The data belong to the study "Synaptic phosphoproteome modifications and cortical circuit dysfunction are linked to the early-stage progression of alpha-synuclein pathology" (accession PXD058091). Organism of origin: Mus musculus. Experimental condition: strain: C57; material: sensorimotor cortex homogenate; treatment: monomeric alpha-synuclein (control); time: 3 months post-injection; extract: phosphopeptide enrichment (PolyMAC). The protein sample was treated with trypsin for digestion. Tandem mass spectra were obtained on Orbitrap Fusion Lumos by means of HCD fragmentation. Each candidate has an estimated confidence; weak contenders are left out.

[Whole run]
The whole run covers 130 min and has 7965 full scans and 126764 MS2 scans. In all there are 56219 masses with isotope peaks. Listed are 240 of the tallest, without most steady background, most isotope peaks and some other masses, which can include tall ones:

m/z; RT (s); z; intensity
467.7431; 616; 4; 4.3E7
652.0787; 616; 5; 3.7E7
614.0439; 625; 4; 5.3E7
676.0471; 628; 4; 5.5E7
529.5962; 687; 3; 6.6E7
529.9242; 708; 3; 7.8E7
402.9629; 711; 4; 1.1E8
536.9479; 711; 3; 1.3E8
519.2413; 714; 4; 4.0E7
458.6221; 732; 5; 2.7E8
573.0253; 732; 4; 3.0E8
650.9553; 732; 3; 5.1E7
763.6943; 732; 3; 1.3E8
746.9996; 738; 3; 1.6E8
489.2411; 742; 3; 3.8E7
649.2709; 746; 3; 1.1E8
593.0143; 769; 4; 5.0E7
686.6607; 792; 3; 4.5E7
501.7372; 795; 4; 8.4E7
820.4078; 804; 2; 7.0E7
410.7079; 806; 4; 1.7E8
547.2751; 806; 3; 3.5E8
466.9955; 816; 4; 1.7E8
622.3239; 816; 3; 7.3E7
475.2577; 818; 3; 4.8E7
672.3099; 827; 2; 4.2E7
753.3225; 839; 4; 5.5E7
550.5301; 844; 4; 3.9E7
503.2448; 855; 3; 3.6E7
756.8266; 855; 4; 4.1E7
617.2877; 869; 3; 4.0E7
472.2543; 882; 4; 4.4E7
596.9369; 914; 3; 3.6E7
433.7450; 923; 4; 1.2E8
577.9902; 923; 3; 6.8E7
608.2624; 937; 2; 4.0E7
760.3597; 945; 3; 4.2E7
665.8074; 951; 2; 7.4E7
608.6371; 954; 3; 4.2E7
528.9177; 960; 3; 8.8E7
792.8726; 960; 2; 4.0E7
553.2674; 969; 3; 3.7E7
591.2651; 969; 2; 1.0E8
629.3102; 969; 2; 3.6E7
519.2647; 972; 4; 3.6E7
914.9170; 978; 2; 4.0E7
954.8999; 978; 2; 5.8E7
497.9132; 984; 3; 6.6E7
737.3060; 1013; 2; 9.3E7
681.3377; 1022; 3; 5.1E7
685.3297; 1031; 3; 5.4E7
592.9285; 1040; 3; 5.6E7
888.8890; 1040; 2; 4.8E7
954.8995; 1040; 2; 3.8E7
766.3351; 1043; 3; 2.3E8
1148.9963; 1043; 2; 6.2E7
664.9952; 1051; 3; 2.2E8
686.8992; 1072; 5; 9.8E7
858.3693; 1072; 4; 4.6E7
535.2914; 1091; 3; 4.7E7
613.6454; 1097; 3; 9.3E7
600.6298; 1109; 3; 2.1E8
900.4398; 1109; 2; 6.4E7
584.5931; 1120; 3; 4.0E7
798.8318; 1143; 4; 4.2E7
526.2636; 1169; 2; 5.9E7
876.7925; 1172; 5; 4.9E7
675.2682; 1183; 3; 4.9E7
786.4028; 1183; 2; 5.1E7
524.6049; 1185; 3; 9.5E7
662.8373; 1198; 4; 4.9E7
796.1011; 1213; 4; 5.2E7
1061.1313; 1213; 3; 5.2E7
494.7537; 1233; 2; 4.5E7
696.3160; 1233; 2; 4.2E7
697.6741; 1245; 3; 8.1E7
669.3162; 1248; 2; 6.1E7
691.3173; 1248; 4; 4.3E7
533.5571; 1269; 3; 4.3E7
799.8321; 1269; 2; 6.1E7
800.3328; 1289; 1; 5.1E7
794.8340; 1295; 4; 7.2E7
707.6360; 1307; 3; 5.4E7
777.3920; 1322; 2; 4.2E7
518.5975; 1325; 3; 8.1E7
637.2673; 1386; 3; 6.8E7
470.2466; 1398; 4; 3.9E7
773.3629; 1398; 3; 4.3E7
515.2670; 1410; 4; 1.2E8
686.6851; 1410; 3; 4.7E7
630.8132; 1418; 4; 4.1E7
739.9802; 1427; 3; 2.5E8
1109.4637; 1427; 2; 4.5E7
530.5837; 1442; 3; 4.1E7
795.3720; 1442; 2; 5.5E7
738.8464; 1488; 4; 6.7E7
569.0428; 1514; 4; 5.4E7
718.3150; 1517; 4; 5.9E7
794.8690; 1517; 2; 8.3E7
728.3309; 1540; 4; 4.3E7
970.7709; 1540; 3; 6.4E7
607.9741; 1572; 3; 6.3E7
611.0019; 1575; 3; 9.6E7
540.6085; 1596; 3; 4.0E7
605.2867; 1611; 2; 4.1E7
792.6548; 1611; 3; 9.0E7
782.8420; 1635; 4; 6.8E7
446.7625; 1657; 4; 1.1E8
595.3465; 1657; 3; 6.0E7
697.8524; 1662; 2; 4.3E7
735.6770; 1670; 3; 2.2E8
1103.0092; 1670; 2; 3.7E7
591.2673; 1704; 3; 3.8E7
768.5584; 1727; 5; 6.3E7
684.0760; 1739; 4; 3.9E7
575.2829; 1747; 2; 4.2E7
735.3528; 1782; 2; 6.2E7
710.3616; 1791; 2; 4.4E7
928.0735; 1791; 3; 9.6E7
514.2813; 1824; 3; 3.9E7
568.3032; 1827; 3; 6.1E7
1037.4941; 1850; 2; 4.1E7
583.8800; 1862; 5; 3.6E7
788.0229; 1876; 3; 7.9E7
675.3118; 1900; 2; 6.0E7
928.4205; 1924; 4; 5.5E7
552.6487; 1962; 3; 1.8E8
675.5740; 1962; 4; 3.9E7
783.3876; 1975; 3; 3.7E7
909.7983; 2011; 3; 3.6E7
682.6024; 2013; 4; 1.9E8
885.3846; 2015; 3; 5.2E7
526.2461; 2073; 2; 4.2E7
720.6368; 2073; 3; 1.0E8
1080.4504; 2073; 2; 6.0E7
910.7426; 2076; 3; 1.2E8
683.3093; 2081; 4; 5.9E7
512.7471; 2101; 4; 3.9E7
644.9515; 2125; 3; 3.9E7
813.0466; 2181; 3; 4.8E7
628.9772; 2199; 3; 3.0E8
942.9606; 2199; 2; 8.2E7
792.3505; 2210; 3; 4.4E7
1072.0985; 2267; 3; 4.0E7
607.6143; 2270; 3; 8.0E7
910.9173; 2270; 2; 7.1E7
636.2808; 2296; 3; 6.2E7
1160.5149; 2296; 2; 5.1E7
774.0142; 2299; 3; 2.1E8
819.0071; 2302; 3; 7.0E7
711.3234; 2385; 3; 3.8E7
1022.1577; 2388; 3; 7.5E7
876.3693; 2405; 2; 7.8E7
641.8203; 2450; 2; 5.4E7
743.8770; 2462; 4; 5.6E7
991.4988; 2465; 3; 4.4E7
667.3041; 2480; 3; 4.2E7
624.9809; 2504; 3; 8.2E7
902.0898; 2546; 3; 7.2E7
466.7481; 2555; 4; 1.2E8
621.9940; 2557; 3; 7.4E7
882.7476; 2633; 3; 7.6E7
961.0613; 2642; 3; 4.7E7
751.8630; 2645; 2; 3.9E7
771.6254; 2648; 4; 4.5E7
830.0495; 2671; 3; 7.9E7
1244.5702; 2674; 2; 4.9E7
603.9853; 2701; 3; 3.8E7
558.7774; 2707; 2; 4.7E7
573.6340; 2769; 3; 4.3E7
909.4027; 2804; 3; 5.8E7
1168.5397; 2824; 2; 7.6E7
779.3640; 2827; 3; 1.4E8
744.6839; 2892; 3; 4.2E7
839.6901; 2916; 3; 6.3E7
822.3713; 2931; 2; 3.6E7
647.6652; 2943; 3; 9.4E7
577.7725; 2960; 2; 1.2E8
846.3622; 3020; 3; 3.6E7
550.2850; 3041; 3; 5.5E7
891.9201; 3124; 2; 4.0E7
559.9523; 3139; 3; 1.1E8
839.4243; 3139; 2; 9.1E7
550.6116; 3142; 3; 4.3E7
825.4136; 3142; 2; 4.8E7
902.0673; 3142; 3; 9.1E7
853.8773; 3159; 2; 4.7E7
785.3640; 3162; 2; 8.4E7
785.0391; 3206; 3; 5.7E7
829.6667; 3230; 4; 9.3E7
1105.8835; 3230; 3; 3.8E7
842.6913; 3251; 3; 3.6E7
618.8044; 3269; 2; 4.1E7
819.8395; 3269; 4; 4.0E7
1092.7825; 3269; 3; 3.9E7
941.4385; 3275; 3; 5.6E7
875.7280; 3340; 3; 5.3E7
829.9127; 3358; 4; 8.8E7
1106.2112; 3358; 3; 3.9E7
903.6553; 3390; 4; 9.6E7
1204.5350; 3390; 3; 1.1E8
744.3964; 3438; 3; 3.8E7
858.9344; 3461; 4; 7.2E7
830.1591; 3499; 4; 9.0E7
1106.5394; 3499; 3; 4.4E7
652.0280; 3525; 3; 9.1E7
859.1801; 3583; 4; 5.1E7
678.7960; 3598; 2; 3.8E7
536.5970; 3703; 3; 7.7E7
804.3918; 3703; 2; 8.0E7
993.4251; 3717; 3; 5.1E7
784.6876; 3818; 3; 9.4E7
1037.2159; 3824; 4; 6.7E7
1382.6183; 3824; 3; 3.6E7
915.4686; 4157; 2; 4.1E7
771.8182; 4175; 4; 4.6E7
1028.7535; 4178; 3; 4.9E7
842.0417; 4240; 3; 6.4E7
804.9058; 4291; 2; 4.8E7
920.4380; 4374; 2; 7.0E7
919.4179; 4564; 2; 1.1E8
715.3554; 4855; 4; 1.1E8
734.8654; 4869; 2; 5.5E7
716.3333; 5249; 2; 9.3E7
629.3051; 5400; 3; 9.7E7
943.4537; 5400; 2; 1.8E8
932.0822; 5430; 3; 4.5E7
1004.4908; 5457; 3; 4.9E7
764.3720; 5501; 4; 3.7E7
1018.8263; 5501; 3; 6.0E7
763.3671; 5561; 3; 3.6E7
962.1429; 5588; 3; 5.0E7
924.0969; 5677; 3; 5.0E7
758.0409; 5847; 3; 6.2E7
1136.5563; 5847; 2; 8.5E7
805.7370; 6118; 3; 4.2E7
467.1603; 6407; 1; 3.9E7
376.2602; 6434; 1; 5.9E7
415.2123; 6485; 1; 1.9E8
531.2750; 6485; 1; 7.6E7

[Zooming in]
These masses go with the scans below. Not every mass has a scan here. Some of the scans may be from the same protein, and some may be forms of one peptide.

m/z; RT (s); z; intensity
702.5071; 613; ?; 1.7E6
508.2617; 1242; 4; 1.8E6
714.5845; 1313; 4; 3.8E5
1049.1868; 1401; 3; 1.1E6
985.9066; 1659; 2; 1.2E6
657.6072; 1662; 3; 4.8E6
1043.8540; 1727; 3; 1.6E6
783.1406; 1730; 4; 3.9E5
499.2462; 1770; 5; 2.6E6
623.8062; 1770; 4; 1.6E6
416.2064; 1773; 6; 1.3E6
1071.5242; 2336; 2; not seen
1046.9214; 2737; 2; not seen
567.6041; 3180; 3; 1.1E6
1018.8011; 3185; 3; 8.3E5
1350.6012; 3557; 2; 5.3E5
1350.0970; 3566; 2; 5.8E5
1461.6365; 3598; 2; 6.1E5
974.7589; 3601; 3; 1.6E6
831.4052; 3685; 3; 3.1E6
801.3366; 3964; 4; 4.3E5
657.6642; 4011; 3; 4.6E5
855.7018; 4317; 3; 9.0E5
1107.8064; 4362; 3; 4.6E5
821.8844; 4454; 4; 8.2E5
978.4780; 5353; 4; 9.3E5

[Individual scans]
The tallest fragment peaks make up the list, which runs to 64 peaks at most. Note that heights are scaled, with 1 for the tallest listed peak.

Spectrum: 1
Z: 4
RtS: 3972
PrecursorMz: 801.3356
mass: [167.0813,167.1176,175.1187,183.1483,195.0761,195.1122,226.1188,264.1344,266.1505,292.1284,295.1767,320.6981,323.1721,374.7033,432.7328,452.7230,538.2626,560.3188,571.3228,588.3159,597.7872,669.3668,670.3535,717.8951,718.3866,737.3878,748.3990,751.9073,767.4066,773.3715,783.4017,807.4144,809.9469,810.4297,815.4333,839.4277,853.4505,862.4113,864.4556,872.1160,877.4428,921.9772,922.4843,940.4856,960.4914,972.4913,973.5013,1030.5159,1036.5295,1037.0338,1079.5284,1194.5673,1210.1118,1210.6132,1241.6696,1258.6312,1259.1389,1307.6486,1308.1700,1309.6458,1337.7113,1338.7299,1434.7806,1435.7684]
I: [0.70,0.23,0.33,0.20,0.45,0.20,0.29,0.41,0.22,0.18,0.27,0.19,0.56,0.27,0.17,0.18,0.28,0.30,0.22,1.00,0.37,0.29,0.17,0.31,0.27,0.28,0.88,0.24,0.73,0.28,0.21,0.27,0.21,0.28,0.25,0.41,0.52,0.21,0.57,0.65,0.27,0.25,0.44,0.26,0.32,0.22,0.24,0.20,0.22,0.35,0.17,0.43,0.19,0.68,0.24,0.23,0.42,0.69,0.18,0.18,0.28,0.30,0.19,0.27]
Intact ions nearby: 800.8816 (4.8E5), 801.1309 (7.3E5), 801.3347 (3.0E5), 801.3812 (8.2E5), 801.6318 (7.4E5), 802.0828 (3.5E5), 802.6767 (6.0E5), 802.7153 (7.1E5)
Likeliest peptide: LGEESKEPLS(ph)DEDEEDNDDVEPISEFR
Confidence: about even
Competing matches: LGEES(ph)KEPLSDEDEEDNDDVEPISEFR - less likely
Protein: Methylosome subunit pICln (Clns1a, Q923F1), if the peptide is right
Matched peaks, taking the likeliest candidate:
m/z 175.1187: y(1)
m/z 226.1188: y(3)++
m/z 538.2626: y(4)
m/z 748.3990: y(6)
m/z 374.7033: y(6)++
m/z 877.4428: y(7)
m/z 773.3715: b(7)

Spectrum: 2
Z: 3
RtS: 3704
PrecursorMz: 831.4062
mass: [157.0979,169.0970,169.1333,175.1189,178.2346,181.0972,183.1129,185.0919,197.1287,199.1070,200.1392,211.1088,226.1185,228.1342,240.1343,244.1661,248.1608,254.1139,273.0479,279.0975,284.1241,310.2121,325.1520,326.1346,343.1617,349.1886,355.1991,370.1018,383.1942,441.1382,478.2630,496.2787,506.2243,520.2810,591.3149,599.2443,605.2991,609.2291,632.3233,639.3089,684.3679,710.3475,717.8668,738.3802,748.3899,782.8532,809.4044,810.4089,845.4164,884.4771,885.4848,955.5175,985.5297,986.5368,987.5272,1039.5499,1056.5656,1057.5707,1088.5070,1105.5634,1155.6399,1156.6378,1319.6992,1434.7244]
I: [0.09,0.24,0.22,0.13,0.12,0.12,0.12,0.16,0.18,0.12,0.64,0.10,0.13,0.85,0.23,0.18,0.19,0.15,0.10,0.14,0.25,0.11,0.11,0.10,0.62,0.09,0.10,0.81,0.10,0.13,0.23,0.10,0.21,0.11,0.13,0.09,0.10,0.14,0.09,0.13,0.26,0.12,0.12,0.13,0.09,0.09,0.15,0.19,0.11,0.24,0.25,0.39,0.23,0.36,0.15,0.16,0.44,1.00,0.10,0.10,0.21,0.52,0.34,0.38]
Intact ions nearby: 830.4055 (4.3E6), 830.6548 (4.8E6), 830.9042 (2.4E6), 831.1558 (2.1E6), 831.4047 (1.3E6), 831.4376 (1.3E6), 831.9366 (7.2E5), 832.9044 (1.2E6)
Likeliest peptide: unknown
Some peaks fit a peptide that may have been co-isolated: NLDYVATSIHEAVTK/2 at m/z 830.93, with b(2) 228.1342, y(2) 248.1608, b(3) 343.1617, b(4) 506.2243, y(6) 684.3679, y(9) 985.5297, y(10) 1056.5656, y(11) 1155.6399

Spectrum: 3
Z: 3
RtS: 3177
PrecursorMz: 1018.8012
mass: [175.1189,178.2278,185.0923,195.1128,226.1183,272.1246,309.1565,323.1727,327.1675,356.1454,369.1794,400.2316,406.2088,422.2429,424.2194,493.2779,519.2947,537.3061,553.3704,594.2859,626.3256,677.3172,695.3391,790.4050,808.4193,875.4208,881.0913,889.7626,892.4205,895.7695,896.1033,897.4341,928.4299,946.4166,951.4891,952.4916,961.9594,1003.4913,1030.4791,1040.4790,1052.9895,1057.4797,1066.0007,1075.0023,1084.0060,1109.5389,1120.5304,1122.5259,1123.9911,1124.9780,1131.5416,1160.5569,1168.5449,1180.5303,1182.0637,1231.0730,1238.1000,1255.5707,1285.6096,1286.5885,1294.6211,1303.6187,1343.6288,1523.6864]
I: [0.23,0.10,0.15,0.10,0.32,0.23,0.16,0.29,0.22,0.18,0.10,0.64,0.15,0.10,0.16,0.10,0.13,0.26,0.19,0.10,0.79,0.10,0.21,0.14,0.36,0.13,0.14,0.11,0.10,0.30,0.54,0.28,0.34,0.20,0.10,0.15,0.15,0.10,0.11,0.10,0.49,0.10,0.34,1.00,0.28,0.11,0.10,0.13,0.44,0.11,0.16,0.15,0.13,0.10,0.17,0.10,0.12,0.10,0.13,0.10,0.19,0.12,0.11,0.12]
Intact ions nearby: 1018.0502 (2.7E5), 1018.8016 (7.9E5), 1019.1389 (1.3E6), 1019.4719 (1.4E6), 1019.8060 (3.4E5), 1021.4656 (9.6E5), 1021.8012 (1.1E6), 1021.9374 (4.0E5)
Likeliest peptide: VGDPPQTLPEEPMEVQGAERT(ph)SPEPQR
Confidence: about even
Competing matches: VGDPPQTLPEEPMEVQGAERTS(ph)PEPQR - about even
Protein: Large proline-rich protein BAG6 (Bag6, Q9Z1R2)
Matched peaks, taking the likeliest candidate:
m/z 175.1189: y(1)
m/z 400.2316: y(3)
m/z 626.3256: y(5)
m/z 946.4166: y(16)++
m/z 1123.9911: y(19)++
m/z 1180.5303: y(20)++
m/z 1231.0730: y(21)++
m/z 1343.6288: y(23)++
m/z 928.4299: y(24)+++
m/z 272.1246: b(3)
m/z 369.1794: b(4)
m/z 594.2859: b(6)
m/z 695.3391: b(7)
m/z 808.4193: b(8)
m/z 952.4916: y(8)-H3PO4
m/z 897.4341: y(16)-H3PO4++
m/z 961.9594: y(17)-H3PO4++
m/z 1075.0023: y(19)-H3PO4++
m/z 1131.5416: y(20)-H3PO4++
m/z 1182.0637: y(21)-H3PO4++
m/z 1286.5885: y(22)-NH3++
m/z 1294.6211: y(23)-H3PO4++
m/z 677.3172: b(7)-H2O
m/z 790.4050: b(8)-H2O
m/z 1122.5259: b(21)-H3PO4++
m/z 185.0923: int SP
m/z 195.1128: int PP
m/z 226.1183: int PQ
m/z 309.1565: int PQT-H2O
m/z 323.1727: int PPQ
m/z 327.1675: int PQT
m/z 356.1454: int PEE
m/z 424.2194: int PPQT
m/z 537.3061: int PPQTL

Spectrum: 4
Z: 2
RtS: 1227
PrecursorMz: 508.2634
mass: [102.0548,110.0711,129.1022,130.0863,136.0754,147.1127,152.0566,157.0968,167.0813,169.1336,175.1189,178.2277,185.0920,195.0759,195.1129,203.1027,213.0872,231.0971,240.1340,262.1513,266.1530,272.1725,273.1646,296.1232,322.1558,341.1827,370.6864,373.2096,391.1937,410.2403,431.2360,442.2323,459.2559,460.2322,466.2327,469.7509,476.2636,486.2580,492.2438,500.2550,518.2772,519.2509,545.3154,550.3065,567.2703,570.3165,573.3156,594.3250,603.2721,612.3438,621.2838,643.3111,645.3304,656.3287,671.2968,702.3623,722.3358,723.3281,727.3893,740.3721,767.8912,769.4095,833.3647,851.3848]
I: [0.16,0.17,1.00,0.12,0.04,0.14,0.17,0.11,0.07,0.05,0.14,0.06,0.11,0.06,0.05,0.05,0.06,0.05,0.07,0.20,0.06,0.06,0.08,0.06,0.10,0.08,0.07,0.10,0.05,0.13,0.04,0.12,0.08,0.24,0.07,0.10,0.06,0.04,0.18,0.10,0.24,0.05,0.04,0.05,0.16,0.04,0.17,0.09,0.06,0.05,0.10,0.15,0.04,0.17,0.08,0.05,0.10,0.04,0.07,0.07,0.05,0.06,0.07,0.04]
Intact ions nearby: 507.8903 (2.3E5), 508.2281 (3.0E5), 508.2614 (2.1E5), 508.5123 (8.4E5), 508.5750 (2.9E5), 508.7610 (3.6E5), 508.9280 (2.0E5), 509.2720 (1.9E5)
Likeliest peptide: EAQARSPEK
Confidence: less likely
Protein: Endoplasmic reticulum transmembrane helix translocase (Atp13a1, Q9EPE9), if the peptide is right
Matched peaks:
m/z 147.1127: y(1)
m/z 373.2096: y(3)
m/z 460.2322: y(4)
m/z 643.3111: b(6)
m/z 322.1558: b(6)++
m/z 740.3721: b(7)
m/z 370.6864: b(7)++
m/z 129.1022: y(1)-H2O
m/z 130.0863: y(1)-NH3
m/z 442.2323: y(4)-H2O
m/z 723.3281: b(7)-NH3
m/z 851.3848: b(8)-H2O
m/z 102.0548: a(1)

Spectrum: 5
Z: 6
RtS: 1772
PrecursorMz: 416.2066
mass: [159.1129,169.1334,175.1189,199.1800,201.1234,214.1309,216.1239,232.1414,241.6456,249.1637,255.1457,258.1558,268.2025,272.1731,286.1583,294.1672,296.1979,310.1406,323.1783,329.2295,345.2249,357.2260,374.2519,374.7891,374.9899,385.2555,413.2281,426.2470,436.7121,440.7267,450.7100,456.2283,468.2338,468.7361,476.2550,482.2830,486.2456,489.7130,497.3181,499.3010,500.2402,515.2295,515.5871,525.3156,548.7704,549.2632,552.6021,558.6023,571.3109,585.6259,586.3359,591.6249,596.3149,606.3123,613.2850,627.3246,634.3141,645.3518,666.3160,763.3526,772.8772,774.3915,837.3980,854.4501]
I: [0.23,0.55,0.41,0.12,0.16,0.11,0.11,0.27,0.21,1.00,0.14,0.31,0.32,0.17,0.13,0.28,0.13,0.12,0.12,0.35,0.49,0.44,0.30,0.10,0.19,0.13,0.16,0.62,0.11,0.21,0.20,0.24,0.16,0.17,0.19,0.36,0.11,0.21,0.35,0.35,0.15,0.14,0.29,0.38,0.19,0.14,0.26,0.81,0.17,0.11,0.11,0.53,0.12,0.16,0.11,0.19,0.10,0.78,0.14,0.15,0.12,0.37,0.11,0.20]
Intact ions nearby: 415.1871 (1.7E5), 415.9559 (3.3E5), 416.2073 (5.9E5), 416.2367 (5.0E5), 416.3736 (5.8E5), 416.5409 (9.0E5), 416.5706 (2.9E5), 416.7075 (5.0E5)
Likeliest peptide: RTVS(ph)VPVEGRPHGEHEYHLGR
Confidence: almost certain
Protein: Ras/Rap GTPase-activating protein SynGAP (Syngap1, F6SEU4)
Matched peaks:
m/z 175.1189: y(1)
m/z 232.1414: y(2)
m/z 345.2249: y(3)
m/z 482.2830: y(4)
m/z 241.6456: y(4)++
m/z 645.3518: y(5)
m/z 323.1783: y(5)++
m/z 774.3915: y(6)
m/z 456.2283: y(7)++
m/z 549.2632: y(9)++
m/z 666.3160: y(11)++
m/z 772.8772: y(13)++
m/z 515.5871: y(13)+++
m/z 837.3980: y(14)++
m/z 558.6023: y(14)+++
m/z 591.6249: y(15)+++
m/z 258.1558: b(2)
m/z 357.2260: b(3)
m/z 214.1309: y(2)-H2O
m/z 426.2470: b(4)-H3PO4
m/z 525.3156: b(5)-H3PO4
m/z 329.2295: a(3)
m/z 201.1234: int TV
m/z 296.1979: int VPV

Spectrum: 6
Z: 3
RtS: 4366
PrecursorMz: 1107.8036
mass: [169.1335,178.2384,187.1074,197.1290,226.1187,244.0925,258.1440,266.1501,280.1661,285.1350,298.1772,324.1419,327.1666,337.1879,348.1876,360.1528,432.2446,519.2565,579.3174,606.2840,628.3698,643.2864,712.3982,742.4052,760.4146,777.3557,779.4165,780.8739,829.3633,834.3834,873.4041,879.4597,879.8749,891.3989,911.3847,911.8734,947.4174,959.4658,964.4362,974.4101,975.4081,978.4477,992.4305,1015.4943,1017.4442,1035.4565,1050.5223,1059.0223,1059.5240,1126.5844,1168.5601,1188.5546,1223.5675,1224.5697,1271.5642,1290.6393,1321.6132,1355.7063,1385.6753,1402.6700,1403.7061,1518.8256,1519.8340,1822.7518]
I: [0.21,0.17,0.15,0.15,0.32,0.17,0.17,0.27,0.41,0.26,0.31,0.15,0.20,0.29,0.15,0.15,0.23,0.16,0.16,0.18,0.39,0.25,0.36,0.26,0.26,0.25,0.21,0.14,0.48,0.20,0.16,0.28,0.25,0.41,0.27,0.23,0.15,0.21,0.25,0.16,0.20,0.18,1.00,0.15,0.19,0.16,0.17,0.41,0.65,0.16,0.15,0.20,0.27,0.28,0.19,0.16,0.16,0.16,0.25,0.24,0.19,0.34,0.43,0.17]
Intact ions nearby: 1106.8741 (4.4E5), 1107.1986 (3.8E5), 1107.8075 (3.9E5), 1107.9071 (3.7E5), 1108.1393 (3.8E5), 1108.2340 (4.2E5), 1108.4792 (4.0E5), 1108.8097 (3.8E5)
Likeliest peptide: HFTEQWYPVTLPTGSGGS(ph)GGM(ox)GSGGGGGSGGGSGGK
Confidence: less likely
Competing matches: HFTEQWYPVTLPTGS(ph)GGSGGM(ox)GSGGGGGSGGGSGGK - less likely; HFTEQWYPVTLPT(ph)GSGGSGGM(ox)GSGGGGGSGGGSGGK - less likely; HFTEQWYPVT(ph)LPTGSGGSGGM(ox)GSGGGGGSGGGSGGK - less likely
Protein: Ras/Rap GTPase-activating protein SynGAP (Syngap1, F6SEU4)
Matched peaks, taking the likeliest candidate:
m/z 348.1876: y(4)
m/z 519.2565: y(7)
m/z 606.2840: y(8)
m/z 777.3557: y(11)
m/z 834.3834: y(12)
m/z 891.3989: y(13)
m/z 1035.4565: y(15)
m/z 285.1350: b(2)
m/z 643.2864: b(5)
m/z 829.3633: b(6)
m/z 992.4305: b(7)
m/z 1188.5546: b(9)
m/z 1402.6700: b(11)
m/z 187.1074: y(2)-NH3
m/z 1017.4442: y(15)-H2O
m/z 911.3847: y(25)-H3PO4++
m/z 974.4101: b(7)-H2O
m/z 975.4081: b(7)-NH3
m/z 1271.5642: b(10)-H2O
m/z 1385.6753: b(11)-NH3
m/z 964.4362: b(18)-H3PO4++
m/z 280.1661: int PVT-H2O
m/z 298.1772: int PVT

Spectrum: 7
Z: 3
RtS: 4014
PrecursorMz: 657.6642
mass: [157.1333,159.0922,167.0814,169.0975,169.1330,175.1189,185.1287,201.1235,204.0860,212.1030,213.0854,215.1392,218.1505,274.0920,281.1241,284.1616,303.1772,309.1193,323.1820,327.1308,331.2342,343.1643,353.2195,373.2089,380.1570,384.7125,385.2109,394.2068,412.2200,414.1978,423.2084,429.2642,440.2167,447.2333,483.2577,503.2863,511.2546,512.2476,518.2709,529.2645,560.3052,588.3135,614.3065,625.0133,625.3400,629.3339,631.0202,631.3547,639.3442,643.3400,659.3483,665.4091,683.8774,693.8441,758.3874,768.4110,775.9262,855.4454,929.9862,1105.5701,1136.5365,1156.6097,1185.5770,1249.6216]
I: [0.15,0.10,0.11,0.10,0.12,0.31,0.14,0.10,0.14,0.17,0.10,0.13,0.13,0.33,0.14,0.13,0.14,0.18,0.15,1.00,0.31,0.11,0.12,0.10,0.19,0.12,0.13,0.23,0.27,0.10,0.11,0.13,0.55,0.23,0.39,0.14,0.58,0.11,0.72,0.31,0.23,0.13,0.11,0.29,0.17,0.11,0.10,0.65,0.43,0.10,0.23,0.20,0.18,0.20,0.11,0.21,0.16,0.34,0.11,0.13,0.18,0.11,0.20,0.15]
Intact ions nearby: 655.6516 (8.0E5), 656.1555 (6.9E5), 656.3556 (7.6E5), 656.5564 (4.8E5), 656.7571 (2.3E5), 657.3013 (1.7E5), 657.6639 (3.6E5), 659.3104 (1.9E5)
Likeliest peptide: PRS(ph)PSPISTLSHLAGSAGR
Confidence: highly likely
Competing matches: PRSPS(ph)PISTLSHLAGSAGR - less likely
Protein: Metabotropic glutamate receptor 5 (Grm5, Q3UVX5)
Matched peaks, taking the likeliest candidate:
m/z 175.1189: y(1)
m/z 303.1772: y(3)
m/z 447.2333: y(5)
m/z 518.2709: y(6)
m/z 631.3547: y(7)
m/z 768.4110: y(8)
m/z 384.7125: y(8)++
m/z 855.4454: y(9)
m/z 1156.6097: y(12)
m/z 683.8774: y(14)++
m/z 775.9262: y(16)++
m/z 323.1820: b(3)-H3PO4
m/z 1185.5770: b(11)-H2O
m/z 625.0133: precursor-H3PO4+++
m/z 385.2109: int SPIS

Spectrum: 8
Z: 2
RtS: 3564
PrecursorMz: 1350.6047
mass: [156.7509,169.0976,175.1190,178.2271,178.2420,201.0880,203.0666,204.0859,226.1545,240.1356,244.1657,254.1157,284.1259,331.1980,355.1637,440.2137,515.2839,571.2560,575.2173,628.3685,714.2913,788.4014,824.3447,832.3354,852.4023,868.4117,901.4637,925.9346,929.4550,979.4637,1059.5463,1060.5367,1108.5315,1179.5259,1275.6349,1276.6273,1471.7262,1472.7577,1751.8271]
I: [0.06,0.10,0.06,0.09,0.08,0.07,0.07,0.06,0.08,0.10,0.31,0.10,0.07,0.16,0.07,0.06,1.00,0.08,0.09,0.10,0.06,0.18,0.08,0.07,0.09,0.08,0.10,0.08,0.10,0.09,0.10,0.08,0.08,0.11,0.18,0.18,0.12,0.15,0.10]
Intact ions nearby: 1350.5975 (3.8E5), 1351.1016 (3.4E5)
Likeliest peptide: DSVDSGSTTPNS(ph)PVSESALC(cam)IPSSPK as its M+1 isotope
Confidence: about even
Competing matches: DSVDSGSTT(ph)PNSPVSESALC(cam)IPSSPK as its M+1 isotope - less likely; DSVDSGST(ph)TPNSPVSESALC(cam)IPSSPK as its M+1 isotope - less likely; DSVDSGS(ph)TTPNSPVSESALC(cam)IPSSPK as its M+1 isotope - less likely
Protein: Metabotropic glutamate receptor 5 (Grm5, Q3UVX5)
Matched peaks, taking the likeliest candidate:
m/z 244.1657: y(2)
m/z 331.1980: y(3)
m/z 515.2839: y(5)
m/z 628.3685: y(6)
m/z 788.4014: y(7)
m/z 1059.5463: y(10)
m/z 1275.6349: y(12)
m/z 1471.7262: y(14)
m/z 203.0666: b(2)
m/z 226.1545: y(2)-H2O
m/z 284.1259: b(3)-H2O
m/z 832.3354: b(9)-H2O
m/z 1276.6273: y(12) 13C

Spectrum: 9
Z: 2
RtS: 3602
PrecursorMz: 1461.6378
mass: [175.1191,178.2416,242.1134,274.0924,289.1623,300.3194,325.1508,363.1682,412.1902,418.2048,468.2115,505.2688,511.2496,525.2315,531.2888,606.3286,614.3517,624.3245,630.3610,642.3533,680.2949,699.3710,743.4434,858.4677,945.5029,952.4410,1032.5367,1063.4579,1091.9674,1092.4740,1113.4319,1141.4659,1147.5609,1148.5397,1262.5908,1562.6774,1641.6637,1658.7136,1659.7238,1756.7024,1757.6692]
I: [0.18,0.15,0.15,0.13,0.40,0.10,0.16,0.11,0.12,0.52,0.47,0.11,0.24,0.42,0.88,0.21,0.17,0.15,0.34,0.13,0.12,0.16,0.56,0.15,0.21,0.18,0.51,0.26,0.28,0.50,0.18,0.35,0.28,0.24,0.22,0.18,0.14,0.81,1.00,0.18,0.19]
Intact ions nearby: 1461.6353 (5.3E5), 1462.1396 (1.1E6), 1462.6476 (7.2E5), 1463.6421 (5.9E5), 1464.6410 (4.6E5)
Likeliest peptide: LTGPSSVGPGPTDPDS(ph)DDDSSDLVIENR
Confidence: almost certain
Protein: Partitioning defective 6 homolog alpha (Pard6a, Q9Z101)
Matched peaks:
m/z 175.1191: y(1)
m/z 289.1623: y(2)
m/z 418.2048: y(3)
m/z 531.2888: y(4)
m/z 630.3610: y(5)
m/z 743.4434: y(6)
m/z 858.4677: y(7)
m/z 945.5029: y(8)
m/z 1032.5367: y(9)
m/z 1147.5609: y(10)
m/z 1262.5908: y(11)
m/z 1756.7024: y(15)
m/z 642.3533: b(7)
m/z 699.3710: b(8)
m/z 1658.7136: y(15)-H3PO4
m/z 1063.4579: y(20)-H3PO4++
m/z 1091.9674: y(21)-H3PO4++
m/z 1757.6692: b(18)-H2O
m/z 614.3517: a(7)
m/z 242.1134: int GPS
m/z 468.2115: int PGPTD
m/z 1092.4740: y(21)-H3PO4++ 13C
m/z 1659.7238: y(15)-H3PO4 13C

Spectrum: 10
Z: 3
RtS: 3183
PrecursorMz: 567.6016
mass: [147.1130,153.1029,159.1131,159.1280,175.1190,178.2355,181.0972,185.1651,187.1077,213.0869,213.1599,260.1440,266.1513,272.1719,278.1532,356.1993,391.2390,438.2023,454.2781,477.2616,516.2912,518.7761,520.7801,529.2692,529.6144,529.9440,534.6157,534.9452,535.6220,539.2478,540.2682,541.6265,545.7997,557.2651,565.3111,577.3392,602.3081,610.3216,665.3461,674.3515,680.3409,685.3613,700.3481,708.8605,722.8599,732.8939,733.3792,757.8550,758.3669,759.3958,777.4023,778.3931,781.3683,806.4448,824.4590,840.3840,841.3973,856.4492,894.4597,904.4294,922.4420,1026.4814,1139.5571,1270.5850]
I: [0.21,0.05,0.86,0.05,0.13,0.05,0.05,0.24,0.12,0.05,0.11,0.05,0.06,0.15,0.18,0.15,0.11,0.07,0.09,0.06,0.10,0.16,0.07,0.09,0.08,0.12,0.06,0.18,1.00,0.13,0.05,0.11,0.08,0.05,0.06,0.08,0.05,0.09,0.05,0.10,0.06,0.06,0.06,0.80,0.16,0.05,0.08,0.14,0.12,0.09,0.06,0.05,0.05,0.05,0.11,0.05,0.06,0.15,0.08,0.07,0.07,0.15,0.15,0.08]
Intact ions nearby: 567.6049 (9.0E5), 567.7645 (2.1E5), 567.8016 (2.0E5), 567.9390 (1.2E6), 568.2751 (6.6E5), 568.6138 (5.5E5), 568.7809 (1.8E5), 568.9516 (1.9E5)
Likeliest peptide: SVS(ph)QERLEDSVLMK
Confidence: almost certain
Protein: Rho GTPase-activating protein 21 (Arhgap21, Q6DFV3)
Matched peaks:
m/z 147.1130: y(1)
m/z 278.1532: y(2)
m/z 391.2390: y(3)
m/z 577.3392: y(5)
m/z 545.7997: y(9)++
m/z 610.3216: y(10)++
m/z 674.3515: y(11)++
m/z 757.8550: y(12)++
m/z 187.1077: b(2)
m/z 260.1440: y(2)-H2O
m/z 665.3461: y(11)-H2O++
m/z 708.8605: y(12)-H3PO4++
m/z 1026.4814: b(9)-H3PO4
m/z 557.2651: b(10)-H3PO4++
m/z 159.1131: a(2)
m/z 534.9452: precursor-H3PO4+++

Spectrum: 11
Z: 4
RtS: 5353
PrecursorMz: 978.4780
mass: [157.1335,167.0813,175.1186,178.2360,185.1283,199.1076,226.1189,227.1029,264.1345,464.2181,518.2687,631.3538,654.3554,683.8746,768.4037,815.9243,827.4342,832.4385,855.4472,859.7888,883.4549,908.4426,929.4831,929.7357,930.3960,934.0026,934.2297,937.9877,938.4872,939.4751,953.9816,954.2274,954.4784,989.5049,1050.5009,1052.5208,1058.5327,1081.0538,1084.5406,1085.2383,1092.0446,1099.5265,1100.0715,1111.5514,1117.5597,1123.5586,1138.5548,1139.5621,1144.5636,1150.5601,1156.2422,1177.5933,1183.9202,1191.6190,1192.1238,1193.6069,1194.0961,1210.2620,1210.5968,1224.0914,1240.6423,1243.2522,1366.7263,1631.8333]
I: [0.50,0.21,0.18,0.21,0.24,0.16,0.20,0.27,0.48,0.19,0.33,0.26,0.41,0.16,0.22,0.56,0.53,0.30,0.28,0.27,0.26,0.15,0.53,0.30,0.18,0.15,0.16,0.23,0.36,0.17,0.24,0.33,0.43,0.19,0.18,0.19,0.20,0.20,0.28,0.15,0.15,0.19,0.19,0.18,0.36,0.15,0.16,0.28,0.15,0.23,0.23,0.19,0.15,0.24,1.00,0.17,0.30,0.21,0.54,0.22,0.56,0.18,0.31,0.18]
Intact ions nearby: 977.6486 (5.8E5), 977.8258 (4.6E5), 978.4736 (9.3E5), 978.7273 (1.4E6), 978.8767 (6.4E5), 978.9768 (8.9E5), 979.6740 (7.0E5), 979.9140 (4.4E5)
Against scan 7, the neutral mass is about 1939.91 Da heavier. The peaks in common include scan 7's y(1), y(6), y(7), y(8), y(9) and y(14)++.
Likeliest peptide: ALYDVAEAEERFPAAARPRS(ph)PS(ph)PISTLSHLAGSAGR
Confidence: more likely than not
Protein: Metabotropic glutamate receptor 5 (Grm5, Q3UVX5), if the peptide is right
Matched peaks:
m/z 175.1186: y(1)
m/z 518.2687: y(6)
m/z 631.3538: y(7)
m/z 768.4037: y(8)
m/z 855.4472: y(9)
m/z 1366.7263: y(14)
m/z 683.8746: y(14)++
m/z 1139.5621: y(21)++
m/z 1210.5968: y(23)++
m/z 1050.5009: y(29)+++
m/z 185.1283: b(2)
m/z 1092.0446: b(20)-H3PO4++
m/z 1224.0914: b(22)-H3PO4++
m/z 157.1335: a(2)
m/z 953.9816: precursor-H3PO4++++
m/z 954.2274: precursor-H3PO4++++ 13C
m/z 954.4784: precursor-H3PO4++++ 13C2

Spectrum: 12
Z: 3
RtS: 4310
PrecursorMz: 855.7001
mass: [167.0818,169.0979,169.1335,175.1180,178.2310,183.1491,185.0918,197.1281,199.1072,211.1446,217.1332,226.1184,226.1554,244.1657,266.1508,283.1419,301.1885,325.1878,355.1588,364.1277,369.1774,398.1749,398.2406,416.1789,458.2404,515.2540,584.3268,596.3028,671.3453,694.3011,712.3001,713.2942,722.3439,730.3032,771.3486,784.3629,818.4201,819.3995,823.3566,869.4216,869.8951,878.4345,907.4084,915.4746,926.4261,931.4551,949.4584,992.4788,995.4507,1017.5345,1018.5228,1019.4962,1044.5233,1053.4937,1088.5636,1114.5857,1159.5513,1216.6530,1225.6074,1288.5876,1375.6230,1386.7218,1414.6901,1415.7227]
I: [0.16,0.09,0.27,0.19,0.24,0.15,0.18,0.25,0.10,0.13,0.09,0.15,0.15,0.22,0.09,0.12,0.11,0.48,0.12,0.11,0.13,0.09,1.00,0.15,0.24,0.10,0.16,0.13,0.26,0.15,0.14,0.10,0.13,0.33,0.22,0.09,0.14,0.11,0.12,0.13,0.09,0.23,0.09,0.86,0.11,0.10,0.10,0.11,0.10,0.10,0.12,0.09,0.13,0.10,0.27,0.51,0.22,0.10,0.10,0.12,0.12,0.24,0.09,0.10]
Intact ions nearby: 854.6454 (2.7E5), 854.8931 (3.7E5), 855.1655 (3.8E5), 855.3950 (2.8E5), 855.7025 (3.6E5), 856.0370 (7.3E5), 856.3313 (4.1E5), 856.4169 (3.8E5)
Likeliest peptide: DGKDQGEPVS(ph)PSEDEPFSWPGPK
Confidence: almost certain
Protein: Rho GTPase-activating protein 21 (Arhgap21, Q6DFV3)
Matched peaks:
m/z 244.1657: y(2)
m/z 301.1885: y(3)
m/z 398.2406: y(4)
m/z 584.3268: y(5)
m/z 671.3453: y(6)
m/z 818.4201: y(7)
m/z 915.4746: y(8)
m/z 458.2404: y(8)++
m/z 1044.5233: y(9)
m/z 1159.5513: y(10)
m/z 1288.5876: y(11)
m/z 1375.6230: y(12)
m/z 416.1789: b(4)
m/z 730.3032: b(7)
m/z 926.4261: b(9)
m/z 226.1554: y(2)-H2O
m/z 771.3486: y(14)-H3PO4++
m/z 869.4216: y(16)-H3PO4++
m/z 283.1419: b(3)-H2O
m/z 712.3001: b(7)-H2O
m/z 995.4507: b(10)-H3PO4
m/z 167.0818: int PS-H2O
m/z 169.1335: int PV-CO
m/z 185.0918: int PS
m/z 197.1281: int PV
m/z 364.1277: int PVS(ph)

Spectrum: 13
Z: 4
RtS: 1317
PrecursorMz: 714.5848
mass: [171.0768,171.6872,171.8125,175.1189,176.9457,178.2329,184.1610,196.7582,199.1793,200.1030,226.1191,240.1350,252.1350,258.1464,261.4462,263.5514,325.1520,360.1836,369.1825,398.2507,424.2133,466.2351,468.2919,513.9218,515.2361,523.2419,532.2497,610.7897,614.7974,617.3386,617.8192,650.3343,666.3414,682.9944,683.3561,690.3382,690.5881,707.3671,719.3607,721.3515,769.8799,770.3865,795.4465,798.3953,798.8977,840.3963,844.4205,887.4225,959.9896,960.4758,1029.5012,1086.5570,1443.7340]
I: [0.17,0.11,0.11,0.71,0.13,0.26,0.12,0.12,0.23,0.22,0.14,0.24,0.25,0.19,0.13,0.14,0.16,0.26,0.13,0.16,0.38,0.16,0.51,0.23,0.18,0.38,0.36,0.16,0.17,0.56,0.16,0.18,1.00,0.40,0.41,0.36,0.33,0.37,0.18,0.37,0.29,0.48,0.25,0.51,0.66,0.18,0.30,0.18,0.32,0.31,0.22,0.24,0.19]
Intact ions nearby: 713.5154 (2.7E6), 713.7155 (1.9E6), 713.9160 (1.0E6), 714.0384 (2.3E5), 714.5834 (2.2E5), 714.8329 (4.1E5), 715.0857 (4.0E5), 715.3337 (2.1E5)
Likeliest peptide: RQLS(ph)HDQESVGPPSLDGQHSSKTER
Confidence: highly likely
Protein: Rho GTPase-activating protein 21 (Arhgap21, Q6DFV3)
Matched peaks:
m/z 175.1189: y(1)
m/z 707.3671: y(6)
m/z 844.4205: y(7)
m/z 1029.5012: y(9)
m/z 721.3515: y(13)++
m/z 769.8799: y(14)++
m/z 798.3953: y(15)++
m/z 398.2507: b(3)
m/z 258.1464: y(4)-H2O++
m/z 690.3382: y(6)-NH3
m/z 719.3607: b(6)-H3PO4
m/z 360.1836: b(6)-H3PO4++
m/z 424.2133: b(7)-H3PO4++
m/z 532.2497: b(9)-H3PO4++
m/z 252.1350: int GPP
m/z 770.3865: y(14)++ 13C
m/z 798.8977: y(15)++ 13C

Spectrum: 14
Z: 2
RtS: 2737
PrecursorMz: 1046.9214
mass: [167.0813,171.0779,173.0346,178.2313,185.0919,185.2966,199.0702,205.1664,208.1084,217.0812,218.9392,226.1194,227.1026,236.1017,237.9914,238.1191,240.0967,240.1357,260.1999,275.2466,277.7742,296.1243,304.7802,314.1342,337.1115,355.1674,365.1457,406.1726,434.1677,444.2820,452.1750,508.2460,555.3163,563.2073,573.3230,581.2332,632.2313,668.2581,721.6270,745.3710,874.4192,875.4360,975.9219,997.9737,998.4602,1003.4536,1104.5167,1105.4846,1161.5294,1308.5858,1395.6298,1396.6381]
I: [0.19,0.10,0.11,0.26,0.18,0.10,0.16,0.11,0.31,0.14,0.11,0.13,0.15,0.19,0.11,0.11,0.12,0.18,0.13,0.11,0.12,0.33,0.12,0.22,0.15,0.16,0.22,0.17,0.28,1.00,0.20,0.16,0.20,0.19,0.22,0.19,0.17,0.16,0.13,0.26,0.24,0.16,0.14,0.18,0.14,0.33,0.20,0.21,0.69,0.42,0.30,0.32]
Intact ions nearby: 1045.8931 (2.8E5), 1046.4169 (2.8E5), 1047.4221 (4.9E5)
Likeliest peptide: ESSS(ph)PESFGTEEGDEPSLK as its M+1 isotope
Confidence: more likely than not
Competing matches: ESS(ph)SPESFGTEEGDEPSLK as its M+1 isotope - less likely; ES(ph)SSPESFGTEEGDEPSLK as its M+1 isotope - less likely
Protein: E3 ubiquitin-protein ligase MGRN1 (Mgrn1, Q9D074)
Matched peaks, taking the likeliest candidate:
m/z 260.1999: y(2)
m/z 444.2820: y(4)
m/z 573.3230: y(5)
m/z 745.3710: y(7)
m/z 874.4192: y(8)
m/z 1003.4536: y(9)
m/z 1104.5167: y(10)
m/z 1161.5294: y(11)
m/z 1308.5858: y(12)
m/z 1395.6298: y(13)
m/z 217.0812: b(2)
m/z 555.3163: y(5)-H2O
m/z 199.0702: b(2)-H2O
m/z 296.1243: int PES-H2O
m/z 314.1342: int PES
m/z 1396.6381: y(13) 13C

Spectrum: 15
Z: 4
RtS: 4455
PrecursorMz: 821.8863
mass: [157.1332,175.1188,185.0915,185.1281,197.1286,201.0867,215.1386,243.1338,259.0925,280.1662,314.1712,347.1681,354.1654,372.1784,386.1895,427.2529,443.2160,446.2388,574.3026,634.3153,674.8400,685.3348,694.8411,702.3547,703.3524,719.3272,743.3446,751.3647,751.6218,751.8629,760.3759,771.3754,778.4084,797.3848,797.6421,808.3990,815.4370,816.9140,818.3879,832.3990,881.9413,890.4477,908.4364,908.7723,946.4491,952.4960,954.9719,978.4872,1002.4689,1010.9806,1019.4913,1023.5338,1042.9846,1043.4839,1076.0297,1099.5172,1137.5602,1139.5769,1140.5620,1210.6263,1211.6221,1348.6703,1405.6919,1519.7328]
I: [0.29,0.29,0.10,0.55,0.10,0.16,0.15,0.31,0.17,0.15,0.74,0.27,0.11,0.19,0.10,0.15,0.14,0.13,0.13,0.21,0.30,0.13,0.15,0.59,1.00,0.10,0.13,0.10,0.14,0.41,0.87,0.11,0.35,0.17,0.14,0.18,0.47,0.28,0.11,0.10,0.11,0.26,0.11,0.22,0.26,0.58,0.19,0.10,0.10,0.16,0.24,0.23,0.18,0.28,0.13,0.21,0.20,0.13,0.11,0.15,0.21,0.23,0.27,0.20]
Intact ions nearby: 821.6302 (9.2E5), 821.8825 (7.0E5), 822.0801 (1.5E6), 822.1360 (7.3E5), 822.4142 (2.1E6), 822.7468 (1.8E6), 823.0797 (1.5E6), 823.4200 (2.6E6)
Likeliest peptide: SPS(ph)PISTLSHLAGSAGRTDDDAPSLHSETAAR
Confidence: about even
Competing matches: SPSPIS(ph)TLSHLAGSAGRTDDDAPSLHSETAAR - less likely; S(ph)PSPISTLSHLAGSAGRTDDDAPSLHSETAAR - less likely; SPSPISTLS(ph)HLAGSAGRTDDDAPSLHSETAAR - less likely
Protein: Metabotropic glutamate receptor 5 (Grm5, Q3UVX5)
Matched peaks, taking the likeliest candidate:
m/z 175.1188: y(1)
m/z 634.3153: y(6)
m/z 771.3754: y(7)
m/z 386.1895: y(7)++
m/z 1139.5769: y(11)
m/z 1042.9846: y(21)++
m/z 1099.5172: y(22)++
m/z 908.4364: y(27)+++
m/z 978.4872: y(29)+++
m/z 185.0915: b(2)
m/z 797.3848: precursor-H3PO4++++
m/z 797.6421: precursor-H3PO4++++ 13C
m/z 908.7723: y(27)+++ 13C
m/z 1043.4839: y(21)++ 13C

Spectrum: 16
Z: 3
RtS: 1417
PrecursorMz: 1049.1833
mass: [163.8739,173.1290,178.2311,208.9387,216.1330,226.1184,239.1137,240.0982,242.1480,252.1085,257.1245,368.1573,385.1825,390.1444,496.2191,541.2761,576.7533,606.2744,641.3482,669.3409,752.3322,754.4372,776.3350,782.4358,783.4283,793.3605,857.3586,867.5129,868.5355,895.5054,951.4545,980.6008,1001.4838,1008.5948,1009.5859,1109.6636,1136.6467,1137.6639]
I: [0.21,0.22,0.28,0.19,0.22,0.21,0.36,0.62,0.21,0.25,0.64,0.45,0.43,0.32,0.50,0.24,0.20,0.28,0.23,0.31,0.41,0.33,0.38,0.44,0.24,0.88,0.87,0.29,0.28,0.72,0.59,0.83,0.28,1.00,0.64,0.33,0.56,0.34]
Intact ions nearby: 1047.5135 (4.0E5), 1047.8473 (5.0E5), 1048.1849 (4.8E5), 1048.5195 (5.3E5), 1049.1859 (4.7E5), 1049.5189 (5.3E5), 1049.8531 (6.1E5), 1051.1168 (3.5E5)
Likeliest peptide: RQQQQLLIQQQQQQQQQQPQQNHM(ox)S
Confidence: highly likely
Protein: Protein lin-7 homolog A (Lin7a, Q8JZS0)
Matched peaks:
m/z 390.1444: y(3)
m/z 857.3586: y(7)
m/z 541.2761: b(4)
m/z 669.3409: b(5)
m/z 782.4358: b(6)
m/z 895.5054: b(7)
m/z 1008.5948: b(8)
m/z 1136.6467: b(9)
m/z 793.3605: y(7)-CH4SO
m/z 641.3482: a(5)
m/z 867.5129: a(7)
m/z 980.6008: a(8)
m/z 385.1825: int QQQ

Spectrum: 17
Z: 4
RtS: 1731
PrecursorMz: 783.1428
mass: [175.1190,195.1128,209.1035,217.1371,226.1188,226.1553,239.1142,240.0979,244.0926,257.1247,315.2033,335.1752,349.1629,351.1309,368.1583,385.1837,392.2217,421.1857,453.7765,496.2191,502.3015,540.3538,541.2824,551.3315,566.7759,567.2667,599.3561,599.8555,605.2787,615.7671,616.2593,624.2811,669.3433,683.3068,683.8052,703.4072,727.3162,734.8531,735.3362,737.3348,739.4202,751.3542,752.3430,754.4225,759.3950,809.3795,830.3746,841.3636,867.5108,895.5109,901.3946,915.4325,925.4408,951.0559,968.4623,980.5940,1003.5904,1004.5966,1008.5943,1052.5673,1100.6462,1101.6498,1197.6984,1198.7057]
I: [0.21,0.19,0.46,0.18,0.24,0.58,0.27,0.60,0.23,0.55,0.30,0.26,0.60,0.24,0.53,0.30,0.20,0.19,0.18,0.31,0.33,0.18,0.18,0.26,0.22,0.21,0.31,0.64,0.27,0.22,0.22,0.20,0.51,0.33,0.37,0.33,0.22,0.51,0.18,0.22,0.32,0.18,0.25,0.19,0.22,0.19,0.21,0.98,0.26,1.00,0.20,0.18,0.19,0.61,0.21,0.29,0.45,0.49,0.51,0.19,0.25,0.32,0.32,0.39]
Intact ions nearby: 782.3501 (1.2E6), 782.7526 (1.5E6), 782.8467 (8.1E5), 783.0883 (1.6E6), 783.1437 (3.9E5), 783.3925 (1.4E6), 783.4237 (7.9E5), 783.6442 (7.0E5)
Relative to scan 16, this peptide measures about 15.99 Da lighter. The peaks in common include that scan's b(4), b(5), b(7) and b(8). Moved by the same mass: that scan's y(7) to 841.3636.
Likeliest peptide: RQQQQLLIQQQQQQQQQQPQQNHMS
Confidence: highly likely
Protein: Protein lin-7 homolog A (Lin7a, Q8JZS0)
Matched peaks:
m/z 841.3636: y(7)
m/z 421.1857: y(7)++
m/z 541.2824: b(4)
m/z 669.3433: b(5)
m/z 335.1752: b(5)++
m/z 895.5109: b(7)
m/z 1008.5943: b(8)
m/z 867.5108: a(7)
m/z 980.5940: a(8)

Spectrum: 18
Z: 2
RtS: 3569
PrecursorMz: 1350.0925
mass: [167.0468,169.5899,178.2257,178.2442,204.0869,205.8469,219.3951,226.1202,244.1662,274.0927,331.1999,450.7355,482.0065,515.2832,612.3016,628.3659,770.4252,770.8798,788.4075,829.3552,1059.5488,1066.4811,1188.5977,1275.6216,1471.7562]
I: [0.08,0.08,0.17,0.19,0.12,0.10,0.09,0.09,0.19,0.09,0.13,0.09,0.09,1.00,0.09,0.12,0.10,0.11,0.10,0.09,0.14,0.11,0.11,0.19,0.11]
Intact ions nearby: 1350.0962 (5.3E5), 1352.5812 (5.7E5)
Likeliest peptide: DSVDSGSTTPNS(ph)PVSESALC(cam)IPSSPK
Confidence: about even
Competing matches: DSVDSGSTT(ph)PNSPVSESALC(cam)IPSSPK - less likely; DSVDS(ph)GSTTPNSPVSESALC(cam)IPSSPK - less likely; DSVDSGS(ph)TTPNSPVSESALC(cam)IPSSPK - less likely
Protein: Metabotropic glutamate receptor 5 (Grm5, Q3UVX5), if the peptide is right
Matched peaks, taking the likeliest candidate:
m/z 244.1662: y(2)
m/z 331.1999: y(3)
m/z 515.2832: y(5)
m/z 628.3659: y(6)
m/z 788.4075: y(7)
m/z 1059.5488: y(10)
m/z 1188.5977: y(11)
m/z 1275.6216: y(12)
m/z 1471.7562: y(14)
m/z 770.8798: y(15)-H3PO4++

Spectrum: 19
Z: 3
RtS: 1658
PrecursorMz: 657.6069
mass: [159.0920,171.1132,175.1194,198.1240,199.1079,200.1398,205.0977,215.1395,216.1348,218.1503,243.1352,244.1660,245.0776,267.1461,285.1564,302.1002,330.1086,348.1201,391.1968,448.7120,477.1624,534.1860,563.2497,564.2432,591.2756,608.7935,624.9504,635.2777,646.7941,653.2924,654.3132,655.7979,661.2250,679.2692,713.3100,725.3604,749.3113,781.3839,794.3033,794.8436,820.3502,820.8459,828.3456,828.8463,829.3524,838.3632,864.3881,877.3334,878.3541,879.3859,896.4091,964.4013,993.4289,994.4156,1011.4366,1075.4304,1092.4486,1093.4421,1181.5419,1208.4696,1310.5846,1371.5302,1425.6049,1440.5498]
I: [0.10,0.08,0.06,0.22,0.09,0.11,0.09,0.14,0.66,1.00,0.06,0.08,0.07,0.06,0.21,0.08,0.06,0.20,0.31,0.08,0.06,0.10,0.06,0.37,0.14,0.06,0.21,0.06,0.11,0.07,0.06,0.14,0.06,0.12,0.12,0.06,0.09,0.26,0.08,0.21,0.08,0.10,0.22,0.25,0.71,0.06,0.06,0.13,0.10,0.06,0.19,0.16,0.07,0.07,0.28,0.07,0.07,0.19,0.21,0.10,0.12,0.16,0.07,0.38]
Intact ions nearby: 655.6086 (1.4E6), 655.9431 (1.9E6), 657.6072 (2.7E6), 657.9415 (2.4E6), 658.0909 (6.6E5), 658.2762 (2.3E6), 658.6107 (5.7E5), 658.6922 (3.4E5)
Likeliest peptide: SKS(ph)YDEGLDDYREDAK
Confidence: almost certain
Protein: Rho GTPase-activating protein 21 (Arhgap21, Q6DFV3)
Matched peaks:
m/z 218.1503: y(2)
m/z 781.3839: y(6)
m/z 391.1968: y(6)++
m/z 896.4091: y(7)
m/z 448.7120: y(7)++
m/z 1011.4366: y(8)
m/z 1181.5419: y(10)
m/z 591.2756: y(10)++
m/z 1310.5846: y(11)
m/z 655.7979: y(11)++
m/z 1425.6049: y(12)
m/z 713.3100: y(12)++
m/z 794.8436: y(13)++
m/z 216.1348: b(2)
m/z 661.2250: b(5)
m/z 877.3334: b(14)++
m/z 200.1398: y(2)-H2O
m/z 879.3859: y(7)-NH3
m/z 993.4289: y(8)-H2O
m/z 994.4156: y(8)-NH3
m/z 646.7941: y(11)-H2O++
m/z 829.3524: y(14)-H3PO4++
m/z 198.1240: b(2)-H2O
m/z 199.1079: b(2)-NH3
m/z 285.1564: b(3)-H3PO4
m/z 563.2497: b(5)-H3PO4
m/z 749.3113: b(7)-H3PO4
m/z 1092.4486: b(10)-H3PO4
m/z 828.3456: b(14)-H3PO4++
m/z 624.9504: precursor-H3PO4+++
m/z 171.1132: int GL
m/z 245.0776: int DE
m/z 302.1002: int DEG
m/z 564.2432: int DYRE
m/z 828.8463: b(14)-H3PO4++ 13C

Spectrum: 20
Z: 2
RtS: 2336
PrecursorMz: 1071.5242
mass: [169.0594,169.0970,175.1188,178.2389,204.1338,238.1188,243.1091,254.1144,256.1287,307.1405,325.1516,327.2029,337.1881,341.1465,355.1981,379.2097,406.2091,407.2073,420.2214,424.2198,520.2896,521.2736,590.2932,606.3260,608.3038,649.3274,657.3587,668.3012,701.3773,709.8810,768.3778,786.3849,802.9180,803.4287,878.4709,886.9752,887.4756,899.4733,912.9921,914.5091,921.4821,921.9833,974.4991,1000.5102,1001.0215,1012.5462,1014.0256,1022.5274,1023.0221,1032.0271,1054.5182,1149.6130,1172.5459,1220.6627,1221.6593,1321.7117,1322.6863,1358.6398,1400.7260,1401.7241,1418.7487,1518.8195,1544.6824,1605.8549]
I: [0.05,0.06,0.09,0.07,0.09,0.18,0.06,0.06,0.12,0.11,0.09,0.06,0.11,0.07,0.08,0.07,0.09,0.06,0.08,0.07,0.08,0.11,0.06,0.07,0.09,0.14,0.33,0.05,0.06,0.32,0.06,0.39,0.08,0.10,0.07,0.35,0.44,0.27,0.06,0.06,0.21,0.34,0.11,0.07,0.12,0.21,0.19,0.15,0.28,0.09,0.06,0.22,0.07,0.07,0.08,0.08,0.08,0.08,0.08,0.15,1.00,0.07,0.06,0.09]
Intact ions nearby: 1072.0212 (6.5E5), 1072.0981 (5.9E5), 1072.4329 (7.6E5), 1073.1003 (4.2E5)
Likeliest peptide: TTS(ph)PASVPTAHLIHQTTGSR
Confidence: highly likely
Competing matches: T(ph)TSPASVPTAHLIHQTTGSR - less likely
Protein: Rho GTPase-activating protein 21 (Arhgap21, Q6DFV3)
Matched peaks, taking the likeliest candidate:
m/z 175.1188: y(1)
m/z 420.2214: y(4)
m/z 521.2736: y(5)
m/z 649.3274: y(6)
m/z 786.3849: y(7)
m/z 899.4733: y(8)
m/z 1012.5462: y(9)
m/z 1149.6130: y(10)
m/z 1220.6627: y(11)
m/z 1321.7117: y(12)
m/z 1418.7487: y(13)
m/z 709.8810: y(13)++
m/z 802.9180: y(15)++
m/z 886.9752: y(17)++
m/z 768.3778: y(7)-H2O
m/z 1400.7260: y(13)-H2O
m/z 1401.7241: y(13)-NH3
m/z 701.3773: y(13)-NH3++
m/z 878.4709: y(17)-NH3++
m/z 921.4821: y(18)-H3PO4++
m/z 1022.5274: precursor-H3PO4++
m/z 169.0970: int PA
m/z 238.1188: int PAS-H2O
m/z 256.1287: int PAS
m/z 355.1981: int PASV
m/z 379.2097: int IHQ
m/z 407.2073: int PTAH
m/z 520.2896: int PTAHL
m/z 887.4756: y(17)++ 13C
m/z 921.9833: y(18)-H3PO4++ 13C
m/z 1023.0221: precursor-H3PO4++ 13C
m/z 1221.6593: y(11) 13C

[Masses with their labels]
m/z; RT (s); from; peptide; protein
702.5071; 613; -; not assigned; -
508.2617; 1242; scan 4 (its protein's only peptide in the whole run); EAQARSPEK (only a guess); Atp13a1, if the peptide is right (rests on one peptide)
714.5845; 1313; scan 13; RQLS(ph)HDQESVGPPSLDGQHSSKTER; Arhgap21
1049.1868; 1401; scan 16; RQQQQLLIQQQQQQQQQQPQQNHM(ox)S; Lin7a
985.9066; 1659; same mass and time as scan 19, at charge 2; SKS(ph)YDEGLDDYREDAK; Arhgap21
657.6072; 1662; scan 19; SKS(ph)YDEGLDDYREDAK; Arhgap21
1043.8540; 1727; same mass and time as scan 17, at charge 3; RQQQQLLIQQQQQQQQQQPQQNHMS; Lin7a
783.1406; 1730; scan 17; RQQQQLLIQQQQQQQQQQPQQNHMS; Lin7a
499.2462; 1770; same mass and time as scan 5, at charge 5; RTVS(ph)VPVEGRPHGEHEYHLGR; Syngap1
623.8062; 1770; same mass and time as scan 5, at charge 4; RTVS(ph)VPVEGRPHGEHEYHLGR; Syngap1
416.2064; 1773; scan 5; RTVS(ph)VPVEGRPHGEHEYHLGR; Syngap1
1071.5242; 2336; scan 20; TTS(ph)PASVPTAHLIHQTTGSR (site uncertain); Arhgap21
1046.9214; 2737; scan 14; ESSS(ph)PESFGTEEGDEPSLK as its M+1 isotope (site uncertain); Mgrn1
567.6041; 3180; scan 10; SVS(ph)QERLEDSVLMK; Arhgap21
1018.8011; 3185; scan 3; VGDPPQTLPEEPMEVQGAERT(ph)SPEPQR (site uncertain); Bag6
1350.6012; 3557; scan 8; DSVDSGSTTPNS(ph)PVSESALC(cam)IPSSPK as its M+1 isotope (site uncertain); Grm5
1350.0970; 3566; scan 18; DSVDSGSTTPNS(ph)PVSESALC(cam)IPSSPK (uncertain); Grm5, if the peptide is right
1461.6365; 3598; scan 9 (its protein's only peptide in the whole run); LTGPSSVGPGPTDPDS(ph)DDDSSDLVIENR; Pard6a (rests on one peptide)
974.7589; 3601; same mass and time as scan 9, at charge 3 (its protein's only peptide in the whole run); LTGPSSVGPGPTDPDS(ph)DDDSSDLVIENR; Pard6a (rests on one peptide)
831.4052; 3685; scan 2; not assigned; -
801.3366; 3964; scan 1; LGEESKEPLS(ph)DEDEEDNDDVEPISEFR (uncertain); Clns1a, if the peptide is right
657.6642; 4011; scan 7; PRS(ph)PSPISTLSHLAGSAGR (site uncertain); Grm5
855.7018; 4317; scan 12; DGKDQGEPVS(ph)PSEDEPFSWPGPK; Arhgap21
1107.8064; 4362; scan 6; HFTEQWYPVTLPTGSGGS(ph)GGM(ox)GSGGGGGSGGGSGGK (site uncertain); Syngap1
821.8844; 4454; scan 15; SPS(ph)PISTLSHLAGSAGRTDDDAPSLHSETAAR (site uncertain); Grm5
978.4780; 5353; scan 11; ALYDVAEAEERFPAAARPRS(ph)PS(ph)PISTLSHLAGSAGR (uncertain); Grm5, if the peptide is right

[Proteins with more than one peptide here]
- Scans 5 and 6: 2 peptides of Ras/Rap GTPase-activating protein SynGAP (Syngap1, F6SEU4). These scans cover residues 84-104 and 357-392 of its 1340 residues.
- Scans 7, 8 and 15: 3 peptides of Metabotropic glutamate receptor 5 (Grm5, Q3UVX5). These scans cover residues 1012-1045 and 1162-1187 of its 1203 residues. Scans 11 and 18 may belong here too.
- Scans 10, 12, 13, 19 and 20: 5 peptides of Rho GTPase-activating protein 21 (Arhgap21, Q6DFV3). These scans cover residues 33-55, 313-332, 452-465 and 848-888 of its 1945 residues.